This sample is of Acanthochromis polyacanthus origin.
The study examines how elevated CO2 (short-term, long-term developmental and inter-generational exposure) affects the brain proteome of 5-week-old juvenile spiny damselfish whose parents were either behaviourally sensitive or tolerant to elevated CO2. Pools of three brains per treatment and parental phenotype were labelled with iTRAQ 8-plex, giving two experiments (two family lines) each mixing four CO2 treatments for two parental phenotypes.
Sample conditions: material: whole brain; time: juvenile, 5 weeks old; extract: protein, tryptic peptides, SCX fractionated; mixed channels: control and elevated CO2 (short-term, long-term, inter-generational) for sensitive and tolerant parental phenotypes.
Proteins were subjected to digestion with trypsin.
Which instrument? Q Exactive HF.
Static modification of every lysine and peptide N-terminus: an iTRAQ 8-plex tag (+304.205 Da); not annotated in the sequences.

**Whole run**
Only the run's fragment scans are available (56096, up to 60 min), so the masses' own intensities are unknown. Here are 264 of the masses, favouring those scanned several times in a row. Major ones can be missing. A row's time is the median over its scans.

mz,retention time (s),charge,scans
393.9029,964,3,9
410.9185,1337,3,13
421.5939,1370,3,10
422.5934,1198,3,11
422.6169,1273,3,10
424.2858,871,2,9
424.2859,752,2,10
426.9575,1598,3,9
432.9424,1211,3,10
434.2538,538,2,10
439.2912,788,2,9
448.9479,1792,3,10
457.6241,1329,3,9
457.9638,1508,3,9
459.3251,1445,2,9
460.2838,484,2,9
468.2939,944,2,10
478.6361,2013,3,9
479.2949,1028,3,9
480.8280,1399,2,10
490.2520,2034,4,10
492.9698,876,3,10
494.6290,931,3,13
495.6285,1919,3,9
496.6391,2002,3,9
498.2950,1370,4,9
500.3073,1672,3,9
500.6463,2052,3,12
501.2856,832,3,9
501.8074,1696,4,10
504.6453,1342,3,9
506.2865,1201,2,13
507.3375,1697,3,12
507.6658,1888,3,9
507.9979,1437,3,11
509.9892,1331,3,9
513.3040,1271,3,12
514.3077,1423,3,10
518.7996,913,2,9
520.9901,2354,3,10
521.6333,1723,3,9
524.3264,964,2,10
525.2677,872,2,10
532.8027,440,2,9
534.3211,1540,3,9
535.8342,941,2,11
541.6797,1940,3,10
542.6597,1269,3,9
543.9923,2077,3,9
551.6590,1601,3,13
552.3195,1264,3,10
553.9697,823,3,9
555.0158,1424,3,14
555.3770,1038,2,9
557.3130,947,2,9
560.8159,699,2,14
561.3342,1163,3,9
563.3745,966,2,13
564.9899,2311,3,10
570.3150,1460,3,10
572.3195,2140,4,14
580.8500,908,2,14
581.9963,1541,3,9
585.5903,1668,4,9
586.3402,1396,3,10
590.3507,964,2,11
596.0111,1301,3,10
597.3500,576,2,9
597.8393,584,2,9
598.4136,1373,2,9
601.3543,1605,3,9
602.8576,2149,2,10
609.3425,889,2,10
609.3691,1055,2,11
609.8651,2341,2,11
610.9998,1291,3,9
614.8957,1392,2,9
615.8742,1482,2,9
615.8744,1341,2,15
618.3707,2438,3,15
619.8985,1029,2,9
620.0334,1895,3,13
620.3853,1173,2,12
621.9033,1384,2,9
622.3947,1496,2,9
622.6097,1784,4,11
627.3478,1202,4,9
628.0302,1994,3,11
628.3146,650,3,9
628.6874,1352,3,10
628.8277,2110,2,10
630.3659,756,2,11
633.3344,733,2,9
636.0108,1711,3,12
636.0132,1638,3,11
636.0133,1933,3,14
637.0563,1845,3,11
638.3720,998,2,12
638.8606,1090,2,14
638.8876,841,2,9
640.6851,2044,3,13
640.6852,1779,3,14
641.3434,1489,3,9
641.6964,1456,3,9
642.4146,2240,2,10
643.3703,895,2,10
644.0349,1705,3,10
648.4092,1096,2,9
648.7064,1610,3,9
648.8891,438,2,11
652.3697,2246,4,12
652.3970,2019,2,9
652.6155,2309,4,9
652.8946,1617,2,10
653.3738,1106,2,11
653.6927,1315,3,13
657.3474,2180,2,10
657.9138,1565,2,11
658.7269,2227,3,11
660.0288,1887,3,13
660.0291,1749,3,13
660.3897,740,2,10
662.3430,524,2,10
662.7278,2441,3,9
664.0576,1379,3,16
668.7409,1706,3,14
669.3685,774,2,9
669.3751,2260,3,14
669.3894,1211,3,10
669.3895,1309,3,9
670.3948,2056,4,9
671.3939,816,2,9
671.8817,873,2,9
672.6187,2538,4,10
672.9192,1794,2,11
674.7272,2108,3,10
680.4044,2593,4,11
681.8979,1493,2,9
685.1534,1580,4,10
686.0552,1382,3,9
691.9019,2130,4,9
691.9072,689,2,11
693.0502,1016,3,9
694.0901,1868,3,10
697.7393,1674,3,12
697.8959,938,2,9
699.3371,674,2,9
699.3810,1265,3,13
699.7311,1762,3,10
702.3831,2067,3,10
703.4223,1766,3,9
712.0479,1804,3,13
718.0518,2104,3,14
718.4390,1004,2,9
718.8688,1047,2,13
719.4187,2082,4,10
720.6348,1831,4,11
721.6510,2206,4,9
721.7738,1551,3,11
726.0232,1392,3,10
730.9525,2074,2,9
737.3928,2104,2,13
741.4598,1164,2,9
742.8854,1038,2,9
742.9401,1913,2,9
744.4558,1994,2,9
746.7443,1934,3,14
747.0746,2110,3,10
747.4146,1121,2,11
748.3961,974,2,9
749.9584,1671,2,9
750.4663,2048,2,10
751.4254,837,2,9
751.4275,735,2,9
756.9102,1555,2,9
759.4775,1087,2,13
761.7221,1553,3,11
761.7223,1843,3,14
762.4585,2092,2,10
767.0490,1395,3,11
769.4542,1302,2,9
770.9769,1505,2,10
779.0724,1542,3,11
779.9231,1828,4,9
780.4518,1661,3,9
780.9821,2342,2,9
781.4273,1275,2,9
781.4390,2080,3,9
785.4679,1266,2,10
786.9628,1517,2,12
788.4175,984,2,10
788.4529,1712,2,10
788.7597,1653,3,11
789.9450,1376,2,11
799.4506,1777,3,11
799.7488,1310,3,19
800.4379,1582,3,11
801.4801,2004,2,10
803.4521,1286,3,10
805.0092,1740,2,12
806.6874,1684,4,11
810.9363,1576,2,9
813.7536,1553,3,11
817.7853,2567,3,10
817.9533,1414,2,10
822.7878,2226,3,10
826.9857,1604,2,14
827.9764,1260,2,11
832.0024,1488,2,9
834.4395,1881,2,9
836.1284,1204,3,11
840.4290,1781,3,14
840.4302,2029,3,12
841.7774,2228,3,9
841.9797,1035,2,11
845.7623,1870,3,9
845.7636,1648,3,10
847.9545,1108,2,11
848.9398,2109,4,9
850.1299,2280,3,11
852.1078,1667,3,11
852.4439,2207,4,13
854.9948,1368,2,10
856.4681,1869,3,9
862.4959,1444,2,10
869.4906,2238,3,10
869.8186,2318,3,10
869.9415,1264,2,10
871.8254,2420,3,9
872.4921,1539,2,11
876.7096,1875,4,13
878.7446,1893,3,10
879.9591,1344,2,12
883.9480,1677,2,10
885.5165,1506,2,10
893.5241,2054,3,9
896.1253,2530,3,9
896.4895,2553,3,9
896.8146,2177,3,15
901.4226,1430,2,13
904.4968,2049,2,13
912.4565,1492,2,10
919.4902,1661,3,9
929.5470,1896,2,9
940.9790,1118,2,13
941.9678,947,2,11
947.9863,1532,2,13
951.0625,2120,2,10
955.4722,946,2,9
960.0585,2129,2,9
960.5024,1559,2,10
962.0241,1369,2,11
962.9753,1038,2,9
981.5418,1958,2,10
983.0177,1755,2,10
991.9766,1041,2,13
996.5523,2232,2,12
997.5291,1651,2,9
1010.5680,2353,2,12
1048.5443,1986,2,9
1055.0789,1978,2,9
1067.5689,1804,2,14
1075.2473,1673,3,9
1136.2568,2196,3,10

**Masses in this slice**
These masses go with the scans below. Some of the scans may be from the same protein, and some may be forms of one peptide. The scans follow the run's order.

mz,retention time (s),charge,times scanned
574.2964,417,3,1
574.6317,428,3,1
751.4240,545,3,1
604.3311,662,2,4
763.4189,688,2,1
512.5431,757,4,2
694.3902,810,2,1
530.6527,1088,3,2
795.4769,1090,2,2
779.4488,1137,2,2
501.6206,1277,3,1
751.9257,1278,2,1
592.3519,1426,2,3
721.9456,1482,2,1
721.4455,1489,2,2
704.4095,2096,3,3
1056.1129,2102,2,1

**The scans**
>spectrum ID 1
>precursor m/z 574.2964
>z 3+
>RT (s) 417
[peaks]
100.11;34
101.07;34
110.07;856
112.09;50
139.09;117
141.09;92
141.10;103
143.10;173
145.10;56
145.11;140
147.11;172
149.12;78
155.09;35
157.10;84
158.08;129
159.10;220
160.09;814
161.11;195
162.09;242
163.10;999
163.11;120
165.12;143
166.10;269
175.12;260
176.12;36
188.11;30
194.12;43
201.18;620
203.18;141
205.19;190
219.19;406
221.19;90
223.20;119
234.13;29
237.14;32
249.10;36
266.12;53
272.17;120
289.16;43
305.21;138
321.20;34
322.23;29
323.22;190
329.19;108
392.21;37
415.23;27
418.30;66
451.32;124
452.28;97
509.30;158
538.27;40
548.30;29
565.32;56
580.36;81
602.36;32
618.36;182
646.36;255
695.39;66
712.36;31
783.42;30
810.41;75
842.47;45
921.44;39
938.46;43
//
Peptide candidates:
#1 FGHHQDDEK: 0.90
Fragment annotation: 451.32 [y1], 580.36 [y2], 695.39 [y3], 810.41 [y4], 938.46 [y5], 538.27 [y6^2+], 452.28 [b1], 509.30 [b2], 646.36 [b3], 783.42 [b4], 392.21 [b4^2+], 921.44 [y5-NH3], 618.36 [a3], 101.07 [Q immonium], 110.07 [H immonium], 305.21 [intact tag]

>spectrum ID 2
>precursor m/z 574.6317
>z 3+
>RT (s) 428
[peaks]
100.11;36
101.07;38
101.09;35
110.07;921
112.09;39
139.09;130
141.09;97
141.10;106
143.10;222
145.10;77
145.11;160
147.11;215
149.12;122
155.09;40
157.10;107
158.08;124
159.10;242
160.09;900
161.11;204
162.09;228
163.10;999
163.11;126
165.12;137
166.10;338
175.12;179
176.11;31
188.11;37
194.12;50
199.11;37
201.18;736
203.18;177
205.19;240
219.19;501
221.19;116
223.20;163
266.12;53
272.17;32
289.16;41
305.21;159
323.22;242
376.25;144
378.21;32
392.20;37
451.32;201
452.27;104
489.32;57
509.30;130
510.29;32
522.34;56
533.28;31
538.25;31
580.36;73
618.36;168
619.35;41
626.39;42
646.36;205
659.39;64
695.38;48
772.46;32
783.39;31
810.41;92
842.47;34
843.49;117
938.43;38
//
Peptide candidates:
#1 FGHHQDDEK with an M+1 precursor: 0.90
Fragment annotation: 451.32 [y1], 580.36 [y2], 695.38 [y3], 810.41 [y4], 509.30 [b2], 646.36 [b3], 618.36 [a3], 101.07 [Q immonium], 110.07 [H immonium], 305.21 [intact tag]

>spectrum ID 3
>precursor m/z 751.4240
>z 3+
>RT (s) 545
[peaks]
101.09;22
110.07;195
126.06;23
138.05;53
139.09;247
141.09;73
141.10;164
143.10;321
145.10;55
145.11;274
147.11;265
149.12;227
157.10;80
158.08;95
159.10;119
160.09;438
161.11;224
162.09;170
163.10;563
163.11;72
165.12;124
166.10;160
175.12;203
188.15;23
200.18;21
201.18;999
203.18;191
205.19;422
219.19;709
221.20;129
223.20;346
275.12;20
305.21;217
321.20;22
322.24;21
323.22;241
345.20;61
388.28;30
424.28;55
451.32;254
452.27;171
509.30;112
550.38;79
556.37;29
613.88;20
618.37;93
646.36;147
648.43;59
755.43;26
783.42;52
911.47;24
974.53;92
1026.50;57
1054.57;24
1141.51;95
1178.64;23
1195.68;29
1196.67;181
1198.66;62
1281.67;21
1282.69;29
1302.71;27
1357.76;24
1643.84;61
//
Compared with scan 1, the neutral mass is about 531.38 Da heavier. Shared peaks include scan 1's b1, b2, b3, b4 and y1.
Peptide candidates:
#1 FGHHQDDEKVK: 0.90
Fragment annotation: 451.32 [y1], 550.38 [y2], 556.37 [y4^2+], 613.88 [y5^2+], 452.27 [b1], 509.30 [b2], 646.36 [b3], 783.42 [b4], 911.47 [b5], 1026.50 [b6], 424.28 [a1], 618.37 [a3], 755.43 [a4], 110.07 [H immonium], 305.21 [intact tag]

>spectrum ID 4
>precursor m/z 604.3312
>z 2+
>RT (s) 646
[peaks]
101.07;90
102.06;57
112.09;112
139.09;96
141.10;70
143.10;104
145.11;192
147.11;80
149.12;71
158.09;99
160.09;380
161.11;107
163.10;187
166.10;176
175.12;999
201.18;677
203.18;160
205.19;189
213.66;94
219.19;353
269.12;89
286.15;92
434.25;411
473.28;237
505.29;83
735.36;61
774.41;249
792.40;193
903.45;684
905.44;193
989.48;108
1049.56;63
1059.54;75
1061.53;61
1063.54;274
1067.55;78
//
Peptide candidates:
#1 EATEGLQR: 0.98
Fragment annotation: 175.12 [y1], 473.28 [y4], 774.41 [y7], 434.25 [b1], 505.29 [b2], 792.40 [b5], 158.09 [y1-NH3], 286.15 [y2-NH3], 101.07 [Q immonium], 102.06 [E immonium], 112.09 [R-NH3 immonium]

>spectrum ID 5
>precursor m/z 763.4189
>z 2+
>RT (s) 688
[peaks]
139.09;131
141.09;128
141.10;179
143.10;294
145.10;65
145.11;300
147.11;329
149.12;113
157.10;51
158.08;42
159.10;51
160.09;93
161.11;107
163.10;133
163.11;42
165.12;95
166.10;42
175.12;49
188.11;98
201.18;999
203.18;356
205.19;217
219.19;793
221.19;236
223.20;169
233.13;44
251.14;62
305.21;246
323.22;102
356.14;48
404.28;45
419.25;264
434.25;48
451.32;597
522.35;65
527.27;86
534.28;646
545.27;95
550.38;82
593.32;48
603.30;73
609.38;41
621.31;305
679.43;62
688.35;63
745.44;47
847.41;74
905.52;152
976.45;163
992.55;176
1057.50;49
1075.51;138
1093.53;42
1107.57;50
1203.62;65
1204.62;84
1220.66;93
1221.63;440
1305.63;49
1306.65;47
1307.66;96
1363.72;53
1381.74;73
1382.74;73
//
Peptide candidates:
#1 NDSPEEVK: 0.99
Fragment annotation: 451.32 [y1], 550.38 [y2], 679.43 [y3], 905.52 [y5], 992.55 [y6], 1107.57 [y7], 419.25 [b1], 534.28 [b2], 621.31 [b3], 847.41 [b5], 976.45 [b6], 1075.51 [b7], 603.30 [b3-H2O], 1057.50 [b7-H2O], 593.32 [a3], 356.14 [internal-PEE], 305.21 [intact tag]

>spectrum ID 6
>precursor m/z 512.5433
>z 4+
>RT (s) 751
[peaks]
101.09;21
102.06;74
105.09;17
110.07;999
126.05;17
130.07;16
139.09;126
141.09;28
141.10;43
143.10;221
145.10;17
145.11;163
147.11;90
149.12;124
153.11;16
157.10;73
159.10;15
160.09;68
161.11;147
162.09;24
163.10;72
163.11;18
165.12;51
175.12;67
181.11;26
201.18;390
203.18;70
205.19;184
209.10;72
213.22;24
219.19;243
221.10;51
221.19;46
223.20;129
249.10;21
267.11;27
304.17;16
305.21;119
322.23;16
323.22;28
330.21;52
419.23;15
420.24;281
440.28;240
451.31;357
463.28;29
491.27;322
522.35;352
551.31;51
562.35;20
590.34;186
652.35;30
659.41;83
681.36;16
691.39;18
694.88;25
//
Peptide candidates: unassigned

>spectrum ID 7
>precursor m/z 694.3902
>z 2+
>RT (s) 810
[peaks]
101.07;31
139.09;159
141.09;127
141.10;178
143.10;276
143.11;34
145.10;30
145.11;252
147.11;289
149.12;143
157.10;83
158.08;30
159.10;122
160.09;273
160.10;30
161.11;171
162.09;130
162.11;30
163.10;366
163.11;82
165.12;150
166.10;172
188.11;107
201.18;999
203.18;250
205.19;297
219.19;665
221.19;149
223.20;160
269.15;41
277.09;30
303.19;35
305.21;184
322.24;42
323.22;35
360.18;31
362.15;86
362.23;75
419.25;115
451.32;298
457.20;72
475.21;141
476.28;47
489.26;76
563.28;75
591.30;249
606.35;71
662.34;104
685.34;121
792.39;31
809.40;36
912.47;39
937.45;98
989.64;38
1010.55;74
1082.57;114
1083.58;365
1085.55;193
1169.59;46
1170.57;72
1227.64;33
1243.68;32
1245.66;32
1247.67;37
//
Peptide candidates:
#1 GNDAFQK: 0.90
Fragment annotation: 451.32 [y1], 362.23 [b1], 476.28 [b2], 591.30 [b3], 662.34 [b4], 809.40 [b5], 937.45 [b6], 792.39 [b5-NH3], 101.07 [Q immonium], 305.21 [intact tag]

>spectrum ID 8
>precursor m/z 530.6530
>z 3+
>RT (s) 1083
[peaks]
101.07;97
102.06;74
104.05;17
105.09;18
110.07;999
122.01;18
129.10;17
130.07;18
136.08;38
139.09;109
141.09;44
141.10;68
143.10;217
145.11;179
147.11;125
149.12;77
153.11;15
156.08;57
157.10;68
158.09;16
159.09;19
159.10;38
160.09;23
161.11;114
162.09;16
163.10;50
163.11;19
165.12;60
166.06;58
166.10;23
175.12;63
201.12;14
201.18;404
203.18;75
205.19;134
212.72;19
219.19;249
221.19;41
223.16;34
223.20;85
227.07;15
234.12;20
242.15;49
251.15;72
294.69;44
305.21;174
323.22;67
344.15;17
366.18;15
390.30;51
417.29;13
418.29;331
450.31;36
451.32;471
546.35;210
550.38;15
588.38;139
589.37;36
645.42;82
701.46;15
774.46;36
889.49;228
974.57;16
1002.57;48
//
Peptide candidates:
#1 IQVEDLHK: 0.99
Fragment annotation: 451.32 [y1], 588.38 [y2], 294.69 [y2^2+], 701.46 [y3], 418.29 [b1], 546.35 [b2], 645.42 [b3], 774.46 [b4], 889.49 [b5], 1002.57 [b6], 390.30 [a1], 974.57 [a6], 223.16 [internal-LH-CO], 251.15 [internal-LH], 344.15 [internal-VED], 366.18 [internal-DLH], 101.07 [Q immonium], 102.06 [E immonium], 110.07 [H immonium], 305.21 [intact tag]

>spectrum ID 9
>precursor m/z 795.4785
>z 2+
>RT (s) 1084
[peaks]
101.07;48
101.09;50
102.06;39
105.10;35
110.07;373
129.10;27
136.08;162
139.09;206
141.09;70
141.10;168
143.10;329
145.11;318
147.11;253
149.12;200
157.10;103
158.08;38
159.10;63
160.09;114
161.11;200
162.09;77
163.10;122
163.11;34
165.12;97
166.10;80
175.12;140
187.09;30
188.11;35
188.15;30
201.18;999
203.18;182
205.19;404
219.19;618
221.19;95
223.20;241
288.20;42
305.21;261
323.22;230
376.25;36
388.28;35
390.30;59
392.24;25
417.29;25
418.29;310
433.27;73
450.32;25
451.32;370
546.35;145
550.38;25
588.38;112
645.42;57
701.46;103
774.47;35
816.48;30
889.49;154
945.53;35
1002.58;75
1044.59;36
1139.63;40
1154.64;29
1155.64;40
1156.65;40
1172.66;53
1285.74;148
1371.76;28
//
Same neutral mass as scan 8, in a different charge state and at about the same time. The peaks in common include that scan's b2, b3, b4, b5, b6, y1, y2 and y3.
Peptide candidates:
#1 IQVEDLHK: 0.99
Fragment annotation: 451.32 [y1], 588.38 [y2], 701.46 [y3], 816.48 [y4], 945.53 [y5], 1044.59 [y6], 1172.66 [y7], 418.29 [b1], 546.35 [b2], 645.42 [b3], 774.47 [b4], 889.49 [b5], 1002.58 [b6], 1139.63 [b7], 1154.64 [y7-H2O], 1155.64 [y7-NH3], 390.30 [a1], 101.07 [Q immonium], 102.06 [E immonium], 110.07 [H immonium], 305.21 [intact tag], 1156.65 [y7-NH3 M+1]

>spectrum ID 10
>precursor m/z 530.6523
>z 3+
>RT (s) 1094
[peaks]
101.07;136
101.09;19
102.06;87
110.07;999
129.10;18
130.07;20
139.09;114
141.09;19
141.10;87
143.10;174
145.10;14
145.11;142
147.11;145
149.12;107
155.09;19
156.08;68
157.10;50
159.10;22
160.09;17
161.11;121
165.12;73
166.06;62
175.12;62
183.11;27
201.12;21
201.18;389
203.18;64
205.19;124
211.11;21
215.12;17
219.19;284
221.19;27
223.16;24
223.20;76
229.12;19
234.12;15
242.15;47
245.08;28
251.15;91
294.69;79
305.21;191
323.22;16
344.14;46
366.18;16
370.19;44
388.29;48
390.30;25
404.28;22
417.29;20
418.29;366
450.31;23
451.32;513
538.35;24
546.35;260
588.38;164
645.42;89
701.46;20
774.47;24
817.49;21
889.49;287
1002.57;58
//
The same precursor as scan 8 and at about the same time. Shared peaks include scan 8's b3, b4, b5, b6, y1, y2, y2^2+ and y3.
Peptide candidates:
#1 IQVEDLHK: 0.99
Fragment annotation: 451.32 [y1], 588.38 [y2], 294.69 [y2^2+], 701.46 [y3], 418.29 [b1], 546.35 [b2], 645.42 [b3], 774.47 [b4], 889.49 [b5], 1002.57 [b6], 390.30 [a1], 201.12 [internal-VE-CO], 211.11 [internal-VE-H2O], 223.16 [internal-LH-CO], 229.12 [internal-VE], 245.08 [internal-ED], 251.15 [internal-LH], 344.14 [internal-VED], 101.07 [Q immonium], 102.06 [E immonium], 110.07 [H immonium], 305.21 [intact tag]

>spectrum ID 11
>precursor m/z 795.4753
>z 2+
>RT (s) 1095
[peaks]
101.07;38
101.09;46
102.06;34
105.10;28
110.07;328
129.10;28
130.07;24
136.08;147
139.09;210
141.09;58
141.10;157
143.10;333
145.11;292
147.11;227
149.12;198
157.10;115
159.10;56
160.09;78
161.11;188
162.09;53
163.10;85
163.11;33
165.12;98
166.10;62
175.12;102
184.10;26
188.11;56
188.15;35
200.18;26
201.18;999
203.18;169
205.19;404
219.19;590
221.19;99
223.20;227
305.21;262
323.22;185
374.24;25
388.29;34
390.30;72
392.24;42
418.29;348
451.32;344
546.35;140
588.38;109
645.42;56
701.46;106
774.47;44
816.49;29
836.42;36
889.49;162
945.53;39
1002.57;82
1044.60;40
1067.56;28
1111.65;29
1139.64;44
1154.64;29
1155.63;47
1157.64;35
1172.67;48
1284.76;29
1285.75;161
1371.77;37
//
The same neutral mass as scan 10, at another charge and at about the same time. Shared peaks include scan 10's b2, b3, b4, b5, b6, y1, y2 and y3.
Peptide candidates:
#1 IQVEDLHK: 0.99
Fragment annotation: 451.32 [y1], 588.38 [y2], 701.46 [y3], 816.49 [y4], 945.53 [y5], 1044.60 [y6], 1172.67 [y7], 418.29 [b1], 546.35 [b2], 645.42 [b3], 774.47 [b4], 889.49 [b5], 1002.57 [b6], 1139.64 [b7], 1154.64 [y7-H2O], 1155.63 [y7-NH3], 390.30 [a1], 101.07 [Q immonium], 102.06 [E immonium], 110.07 [H immonium], 305.21 [intact tag]

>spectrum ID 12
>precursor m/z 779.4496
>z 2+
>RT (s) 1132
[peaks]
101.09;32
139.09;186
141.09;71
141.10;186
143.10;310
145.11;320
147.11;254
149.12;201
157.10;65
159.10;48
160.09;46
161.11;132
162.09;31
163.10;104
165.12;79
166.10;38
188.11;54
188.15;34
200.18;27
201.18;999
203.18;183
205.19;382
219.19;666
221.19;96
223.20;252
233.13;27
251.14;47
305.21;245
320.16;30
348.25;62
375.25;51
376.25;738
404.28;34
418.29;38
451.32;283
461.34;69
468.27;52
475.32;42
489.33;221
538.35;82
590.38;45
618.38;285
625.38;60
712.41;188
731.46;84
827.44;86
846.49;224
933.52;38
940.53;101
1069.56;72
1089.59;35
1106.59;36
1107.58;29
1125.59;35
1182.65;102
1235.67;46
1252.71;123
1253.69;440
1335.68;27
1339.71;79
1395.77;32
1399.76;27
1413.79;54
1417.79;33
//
Peptide candidates:
#1 ALELDSSSK: 0.99
Fragment annotation: 451.32 [y1], 538.35 [y2], 625.38 [y3], 712.41 [y4], 827.44 [y5], 940.53 [y6], 1069.56 [y7], 1182.65 [y8], 376.25 [b1], 489.33 [b2], 618.38 [b3], 731.46 [b4], 846.49 [b5], 933.52 [b6], 1107.58 [b8], 348.25 [a1], 461.34 [a2], 590.38 [a3], 305.21 [intact tag]

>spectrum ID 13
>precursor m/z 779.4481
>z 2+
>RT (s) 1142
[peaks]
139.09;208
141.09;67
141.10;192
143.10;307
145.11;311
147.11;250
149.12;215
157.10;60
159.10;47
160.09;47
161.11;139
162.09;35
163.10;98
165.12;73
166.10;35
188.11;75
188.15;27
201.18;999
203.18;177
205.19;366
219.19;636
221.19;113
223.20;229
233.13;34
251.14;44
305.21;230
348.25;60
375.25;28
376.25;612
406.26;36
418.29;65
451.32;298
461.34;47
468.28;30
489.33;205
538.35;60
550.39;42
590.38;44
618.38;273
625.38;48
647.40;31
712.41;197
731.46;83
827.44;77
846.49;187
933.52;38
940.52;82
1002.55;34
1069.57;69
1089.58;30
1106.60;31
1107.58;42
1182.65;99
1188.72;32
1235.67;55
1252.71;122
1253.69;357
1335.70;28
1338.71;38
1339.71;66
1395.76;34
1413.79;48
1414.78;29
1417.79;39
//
The same precursor as scan 12 and at about the same time. Shared peaks include scan 12's y1, y2, y3, y4, y5, y6, y7 and y8.
Peptide candidates:
#1 ALELDSSSK: 0.99
Fragment annotation: 451.32 [y1], 538.35 [y2], 625.38 [y3], 712.41 [y4], 827.44 [y5], 940.52 [y6], 1069.57 [y7], 1182.65 [y8], 376.25 [b1], 489.33 [b2], 618.38 [b3], 731.46 [b4], 846.49 [b5], 933.52 [b6], 1107.58 [b8], 1002.55 [b7-H2O], 1089.58 [b8-H2O], 348.25 [a1], 461.34 [a2], 590.38 [a3], 305.21 [intact tag]

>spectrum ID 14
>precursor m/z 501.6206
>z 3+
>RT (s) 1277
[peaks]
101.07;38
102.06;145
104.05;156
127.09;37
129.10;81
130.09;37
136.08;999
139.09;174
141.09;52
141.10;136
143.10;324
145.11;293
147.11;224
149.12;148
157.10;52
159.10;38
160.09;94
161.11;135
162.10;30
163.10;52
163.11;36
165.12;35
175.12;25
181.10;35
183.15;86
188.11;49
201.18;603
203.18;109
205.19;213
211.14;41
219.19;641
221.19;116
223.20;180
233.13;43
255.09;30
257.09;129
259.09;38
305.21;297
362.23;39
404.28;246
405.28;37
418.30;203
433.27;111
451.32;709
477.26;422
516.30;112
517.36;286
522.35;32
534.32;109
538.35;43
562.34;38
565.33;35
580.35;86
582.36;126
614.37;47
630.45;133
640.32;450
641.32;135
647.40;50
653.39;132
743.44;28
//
Peptide candidates:
#1 GDYPLAMK: 0.98
Fragment annotation: 451.32 [y1], 582.36 [y2], 653.39 [y3], 362.23 [b1], 477.26 [b2], 640.32 [b3], 565.33 [y2-NH3], 104.05 [M immonium], 136.08 [Y immonium], 305.21 [intact tag]

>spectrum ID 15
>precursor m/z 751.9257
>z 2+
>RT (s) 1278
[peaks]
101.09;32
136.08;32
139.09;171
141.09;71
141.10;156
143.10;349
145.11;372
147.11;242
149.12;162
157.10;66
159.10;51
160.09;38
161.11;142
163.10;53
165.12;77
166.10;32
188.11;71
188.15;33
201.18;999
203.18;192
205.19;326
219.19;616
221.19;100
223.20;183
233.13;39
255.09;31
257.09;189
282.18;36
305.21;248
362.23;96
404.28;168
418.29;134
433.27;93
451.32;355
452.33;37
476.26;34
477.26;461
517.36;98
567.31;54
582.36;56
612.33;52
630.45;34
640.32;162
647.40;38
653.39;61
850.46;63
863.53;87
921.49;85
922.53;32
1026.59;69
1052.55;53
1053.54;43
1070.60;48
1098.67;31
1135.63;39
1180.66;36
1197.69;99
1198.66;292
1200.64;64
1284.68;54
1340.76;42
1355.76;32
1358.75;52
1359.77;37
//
Same neutral mass as scan 14, at another charge and at about the same time. Shared peaks include that scan's b1, b2, b3, y1, y2 and y3.
Peptide candidates:
#1 GDYPLAMK: 0.99
Fragment annotation: 451.32 [y1], 582.36 [y2], 653.39 [y3], 863.53 [y5], 1026.59 [y6], 362.23 [b1], 477.26 [b2], 640.32 [b3], 850.46 [b5], 921.49 [b6], 612.33 [a3], 136.08 [Y immonium], 305.21 [intact tag]

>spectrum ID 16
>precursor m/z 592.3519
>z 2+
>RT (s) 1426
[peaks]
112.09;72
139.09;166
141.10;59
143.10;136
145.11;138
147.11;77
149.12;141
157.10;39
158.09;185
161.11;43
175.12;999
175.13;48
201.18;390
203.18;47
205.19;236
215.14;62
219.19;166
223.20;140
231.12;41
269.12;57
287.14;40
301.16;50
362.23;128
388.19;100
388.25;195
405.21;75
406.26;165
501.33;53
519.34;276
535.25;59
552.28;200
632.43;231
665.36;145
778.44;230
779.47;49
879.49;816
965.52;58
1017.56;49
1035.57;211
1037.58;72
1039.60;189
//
Peptide candidates:
#1 TLIFTER: 0.99
Fragment annotation: 175.12 [y1], 405.21 [y3], 552.28 [y4], 665.36 [y5], 778.44 [y6], 406.26 [b1], 519.34 [b2], 632.43 [b3], 158.09 [y1-NH3], 287.14 [y2-NH3], 388.19 [y3-NH3], 535.25 [y4-NH3], 501.33 [b2-H2O], 112.09 [R-NH3 immonium]

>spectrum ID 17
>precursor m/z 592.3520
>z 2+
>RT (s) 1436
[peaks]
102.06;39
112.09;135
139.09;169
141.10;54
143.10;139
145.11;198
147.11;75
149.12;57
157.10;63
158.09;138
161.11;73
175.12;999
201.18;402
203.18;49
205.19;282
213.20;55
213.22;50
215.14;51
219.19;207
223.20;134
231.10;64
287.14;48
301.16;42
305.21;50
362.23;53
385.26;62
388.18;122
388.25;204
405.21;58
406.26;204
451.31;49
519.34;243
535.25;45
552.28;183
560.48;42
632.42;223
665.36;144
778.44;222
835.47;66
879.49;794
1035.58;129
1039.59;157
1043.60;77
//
The same precursor as scan 16 and at about the same time. Shared peaks include scan 16's b1, b2, b3, y1, y3, y4, y5 and y6.
Peptide candidates:
#1 TLIFTER: 0.99
Fragment annotation: 175.12 [y1], 405.21 [y3], 552.28 [y4], 665.36 [y5], 778.44 [y6], 406.26 [b1], 519.34 [b2], 632.42 [b3], 158.09 [y1-NH3], 287.14 [y2-NH3], 388.18 [y3-NH3], 535.25 [y4-NH3], 102.06 [E immonium], 112.09 [R-NH3 immonium], 305.21 [intact tag]

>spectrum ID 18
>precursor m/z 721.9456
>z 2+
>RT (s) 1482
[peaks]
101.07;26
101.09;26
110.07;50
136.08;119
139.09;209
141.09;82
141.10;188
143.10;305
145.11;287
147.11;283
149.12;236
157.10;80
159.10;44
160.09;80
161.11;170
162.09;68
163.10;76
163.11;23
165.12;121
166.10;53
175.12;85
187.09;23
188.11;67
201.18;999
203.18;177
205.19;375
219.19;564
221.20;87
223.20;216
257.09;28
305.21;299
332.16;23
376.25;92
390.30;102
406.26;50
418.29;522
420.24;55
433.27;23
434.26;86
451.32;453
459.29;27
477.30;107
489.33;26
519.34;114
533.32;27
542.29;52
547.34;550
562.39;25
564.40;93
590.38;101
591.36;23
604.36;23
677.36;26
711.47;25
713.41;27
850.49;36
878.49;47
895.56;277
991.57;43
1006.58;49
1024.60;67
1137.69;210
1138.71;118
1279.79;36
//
Peptide candidates:
#1 LEPSFIK with an M+1 precursor: 0.98
Fragment annotation: 451.32 [y1], 564.40 [y2], 711.47 [y3], 895.56 [y5], 1024.60 [y6], 418.29 [b1], 547.34 [b2], 878.49 [b5], 991.57 [b6], 1006.58 [y6-H2O], 713.41 [b4-H2O], 390.30 [a1], 519.34 [a2], 850.49 [a5], 332.16 [internal-PSF], 305.21 [intact tag]

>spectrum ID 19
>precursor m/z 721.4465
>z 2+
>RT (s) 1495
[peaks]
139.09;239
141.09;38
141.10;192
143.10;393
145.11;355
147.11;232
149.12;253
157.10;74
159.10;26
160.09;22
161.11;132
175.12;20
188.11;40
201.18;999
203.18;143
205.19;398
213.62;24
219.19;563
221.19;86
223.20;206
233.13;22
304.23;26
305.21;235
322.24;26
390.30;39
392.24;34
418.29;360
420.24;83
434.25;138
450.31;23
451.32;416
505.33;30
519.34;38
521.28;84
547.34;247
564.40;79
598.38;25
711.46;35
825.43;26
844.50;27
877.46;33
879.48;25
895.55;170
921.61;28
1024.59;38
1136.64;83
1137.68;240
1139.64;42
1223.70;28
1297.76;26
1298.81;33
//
Peptide candidates:
#1 LEPSFIK: 0.50
Fragment annotation: 451.32 [y1], 564.40 [y2], 711.46 [y3], 895.55 [y5], 1024.59 [y6], 418.29 [b1], 547.34 [b2], 390.30 [a1], 519.34 [a2], 305.21 [intact tag]

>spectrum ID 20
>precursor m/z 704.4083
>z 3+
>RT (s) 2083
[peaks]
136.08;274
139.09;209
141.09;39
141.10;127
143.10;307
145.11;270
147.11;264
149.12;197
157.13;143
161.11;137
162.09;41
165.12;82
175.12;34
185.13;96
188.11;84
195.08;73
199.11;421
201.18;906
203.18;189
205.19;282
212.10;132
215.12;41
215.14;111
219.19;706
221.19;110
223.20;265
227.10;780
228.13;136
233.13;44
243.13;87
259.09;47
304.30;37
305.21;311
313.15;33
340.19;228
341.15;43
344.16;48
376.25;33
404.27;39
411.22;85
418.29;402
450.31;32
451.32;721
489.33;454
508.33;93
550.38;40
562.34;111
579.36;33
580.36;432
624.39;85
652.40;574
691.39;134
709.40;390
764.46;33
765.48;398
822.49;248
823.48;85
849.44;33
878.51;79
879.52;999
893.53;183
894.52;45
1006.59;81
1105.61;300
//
Peptide candidates:
#1 LAYINPELALEEK: 0.99
Fragment annotation: 451.32 [y1], 580.36 [y2], 709.40 [y3], 822.49 [y4], 893.53 [y5], 418.29 [b1], 489.33 [b2], 652.40 [b3], 765.48 [b4], 879.52 [b5], 1105.61 [b7], 562.34 [y2-H2O], 691.39 [y3-H2O], 624.39 [a3], 157.13 [internal-LA-CO], 185.13 [internal-LA], 199.11 [internal-PE-CO], 212.10 [internal-NP], 215.14 [internal-EL-CO], 227.10 [internal-PE], 228.13 [internal-IN], 243.13 [internal-EL], 259.09 [internal-EE], 340.19 [internal-PEL], 341.15 [internal-NPE], 411.22 [internal-PELA], 136.08 [Y immonium], 305.21 [intact tag]

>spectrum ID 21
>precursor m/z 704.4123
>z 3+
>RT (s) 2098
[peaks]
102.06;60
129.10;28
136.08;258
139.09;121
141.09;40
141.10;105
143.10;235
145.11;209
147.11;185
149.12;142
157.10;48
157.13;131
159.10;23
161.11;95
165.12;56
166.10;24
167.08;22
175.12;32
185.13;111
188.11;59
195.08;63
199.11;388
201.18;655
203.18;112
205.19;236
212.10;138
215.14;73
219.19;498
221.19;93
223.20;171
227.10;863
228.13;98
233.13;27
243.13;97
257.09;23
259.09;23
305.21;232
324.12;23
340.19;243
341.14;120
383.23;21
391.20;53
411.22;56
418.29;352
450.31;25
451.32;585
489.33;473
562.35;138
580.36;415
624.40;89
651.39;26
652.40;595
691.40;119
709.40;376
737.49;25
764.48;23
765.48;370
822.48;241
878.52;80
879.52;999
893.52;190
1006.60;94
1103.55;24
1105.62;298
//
The same precursor as scan 20 and at about the same time. Recurring here: scan 20's b4, b5, b7, y1, y2, y3, y4 and y5.
Peptide candidates:
#1 LAYINPELALEEK: 0.99
Fragment annotation: 451.32 [y1], 580.36 [y2], 709.40 [y3], 822.48 [y4], 893.52 [y5], 1006.60 [y6], 418.29 [b1], 489.33 [b2], 652.40 [b3], 765.48 [b4], 879.52 [b5], 1105.62 [b7], 562.35 [y2-H2O], 624.40 [a3], 737.49 [a4], 157.13 [internal-LA-CO], 185.13 [internal-LA], 199.11 [internal-PE-CO], 212.10 [internal-NP], 215.14 [internal-EL-CO], 227.10 [internal-PE], 228.13 [internal-IN], 243.13 [internal-EL], 259.09 [internal-EE], 340.19 [internal-PEL], 341.14 [internal-NPE], 391.20 [internal-YIN], 411.22 [internal-PELA], 102.06 [E immonium], 136.08 [Y immonium], 305.21 [intact tag]

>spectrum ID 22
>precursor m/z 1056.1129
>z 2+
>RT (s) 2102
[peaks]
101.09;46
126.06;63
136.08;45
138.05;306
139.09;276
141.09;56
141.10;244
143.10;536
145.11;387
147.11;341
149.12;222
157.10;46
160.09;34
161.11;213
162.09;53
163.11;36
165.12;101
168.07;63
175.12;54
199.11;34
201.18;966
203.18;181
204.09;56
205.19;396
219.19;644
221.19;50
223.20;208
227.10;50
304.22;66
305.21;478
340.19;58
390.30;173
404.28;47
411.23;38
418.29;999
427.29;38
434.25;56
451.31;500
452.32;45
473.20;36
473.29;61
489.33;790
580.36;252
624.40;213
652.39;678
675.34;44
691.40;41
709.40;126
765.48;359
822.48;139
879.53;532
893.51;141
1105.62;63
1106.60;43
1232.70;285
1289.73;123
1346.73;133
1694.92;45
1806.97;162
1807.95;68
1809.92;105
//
Same neutral mass as scan 21, at another charge and at about the same time. Recurring here: scan 21's b4, b5, b7, y1, y2, y3, y4 and y5.
Peptide candidates:
#1 LAYINPELALEEK: 0.99
Fragment annotation: 451.31 [y1], 580.36 [y2], 709.40 [y3], 822.48 [y4], 893.51 [y5], 1232.70 [y8], 1346.73 [y9], 418.29 [b1], 489.33 [b2], 652.39 [b3], 765.48 [b4], 879.53 [b5], 1105.62 [b7], 1289.73 [b9], 691.40 [y3-H2O], 390.30 [a1], 624.40 [a3], 340.19 [internal-PEL], 136.08 [Y immonium], 305.21 [intact tag]

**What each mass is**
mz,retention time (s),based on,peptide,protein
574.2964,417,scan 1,FGHHQDDEK,Saxitoxin and tetrodotoxin-binding protein 2-like (A0A3Q1H1J7)
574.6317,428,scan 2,FGHHQDDEK with an M+1 precursor,Saxitoxin and tetrodotoxin-binding protein 2-like (A0A3Q1H1J7)
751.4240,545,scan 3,FGHHQDDEKVK,Saxitoxin and tetrodotoxin-binding protein 2-like (A0A3Q1H1J7)
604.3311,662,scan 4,EATEGLQR,Stress-induced-phosphoprotein 1 (A0A3Q1GF25)
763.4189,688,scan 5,NDSPEEVK,Stress-induced-phosphoprotein 1 (A0A3Q1GF25)
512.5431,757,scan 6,unlabelled,-
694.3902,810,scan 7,GNDAFQK,Stress-induced-phosphoprotein 1 (A0A3Q1GF25)
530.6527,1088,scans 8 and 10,IQVEDLHK,Saxitoxin and tetrodotoxin-binding protein 2-like (A0A3Q1H1J7)
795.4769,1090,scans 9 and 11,IQVEDLHK,Saxitoxin and tetrodotoxin-binding protein 2-like (A0A3Q1H1J7)
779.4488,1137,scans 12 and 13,ALELDSSSK,Stress-induced-phosphoprotein 1 (A0A3Q1GF25)
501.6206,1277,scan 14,GDYPLAMK,Stress-induced-phosphoprotein 1 (A0A3Q1GF25)
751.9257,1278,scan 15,GDYPLAMK,Stress-induced-phosphoprotein 1 (A0A3Q1GF25)
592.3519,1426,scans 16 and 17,TLIFTER,Saxitoxin and tetrodotoxin-binding protein 2-like (A0A3Q1H1J7)
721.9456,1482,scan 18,LEPSFIK with an M+1 precursor,Stress-induced-phosphoprotein 1 (A0A3Q1GF25)
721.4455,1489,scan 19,LEPSFIK (uncertain),"Stress-induced-phosphoprotein 1 (A0A3Q1GF25), if the peptide is right"
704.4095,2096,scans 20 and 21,LAYINPELALEEK,Stress-induced-phosphoprotein 1 (A0A3Q1GF25)
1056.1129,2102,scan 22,LAYINPELALEEK,Stress-induced-phosphoprotein 1 (A0A3Q1GF25)

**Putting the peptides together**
- Scans 1, 2, 3, 8, 9, 10, 11, 16 and 17: 4 peptides of Saxitoxin and tetrodotoxin-binding protein 2-like (A0A3Q1H1J7). These scans cover residues 45-52, 89-95 and 205-215 of its 262 residues.
- Scans 4, 5, 7, 12, 13, 14, 15, 18, 20, 21 and 22: 7 peptides of Stress-induced-phosphoprotein 1 (A0A3Q1GF25). These scans cover residues 351-363, 366-380, 422-428, 453-469 and 478-485 of its 542 residues. Scan 19 may belong here too.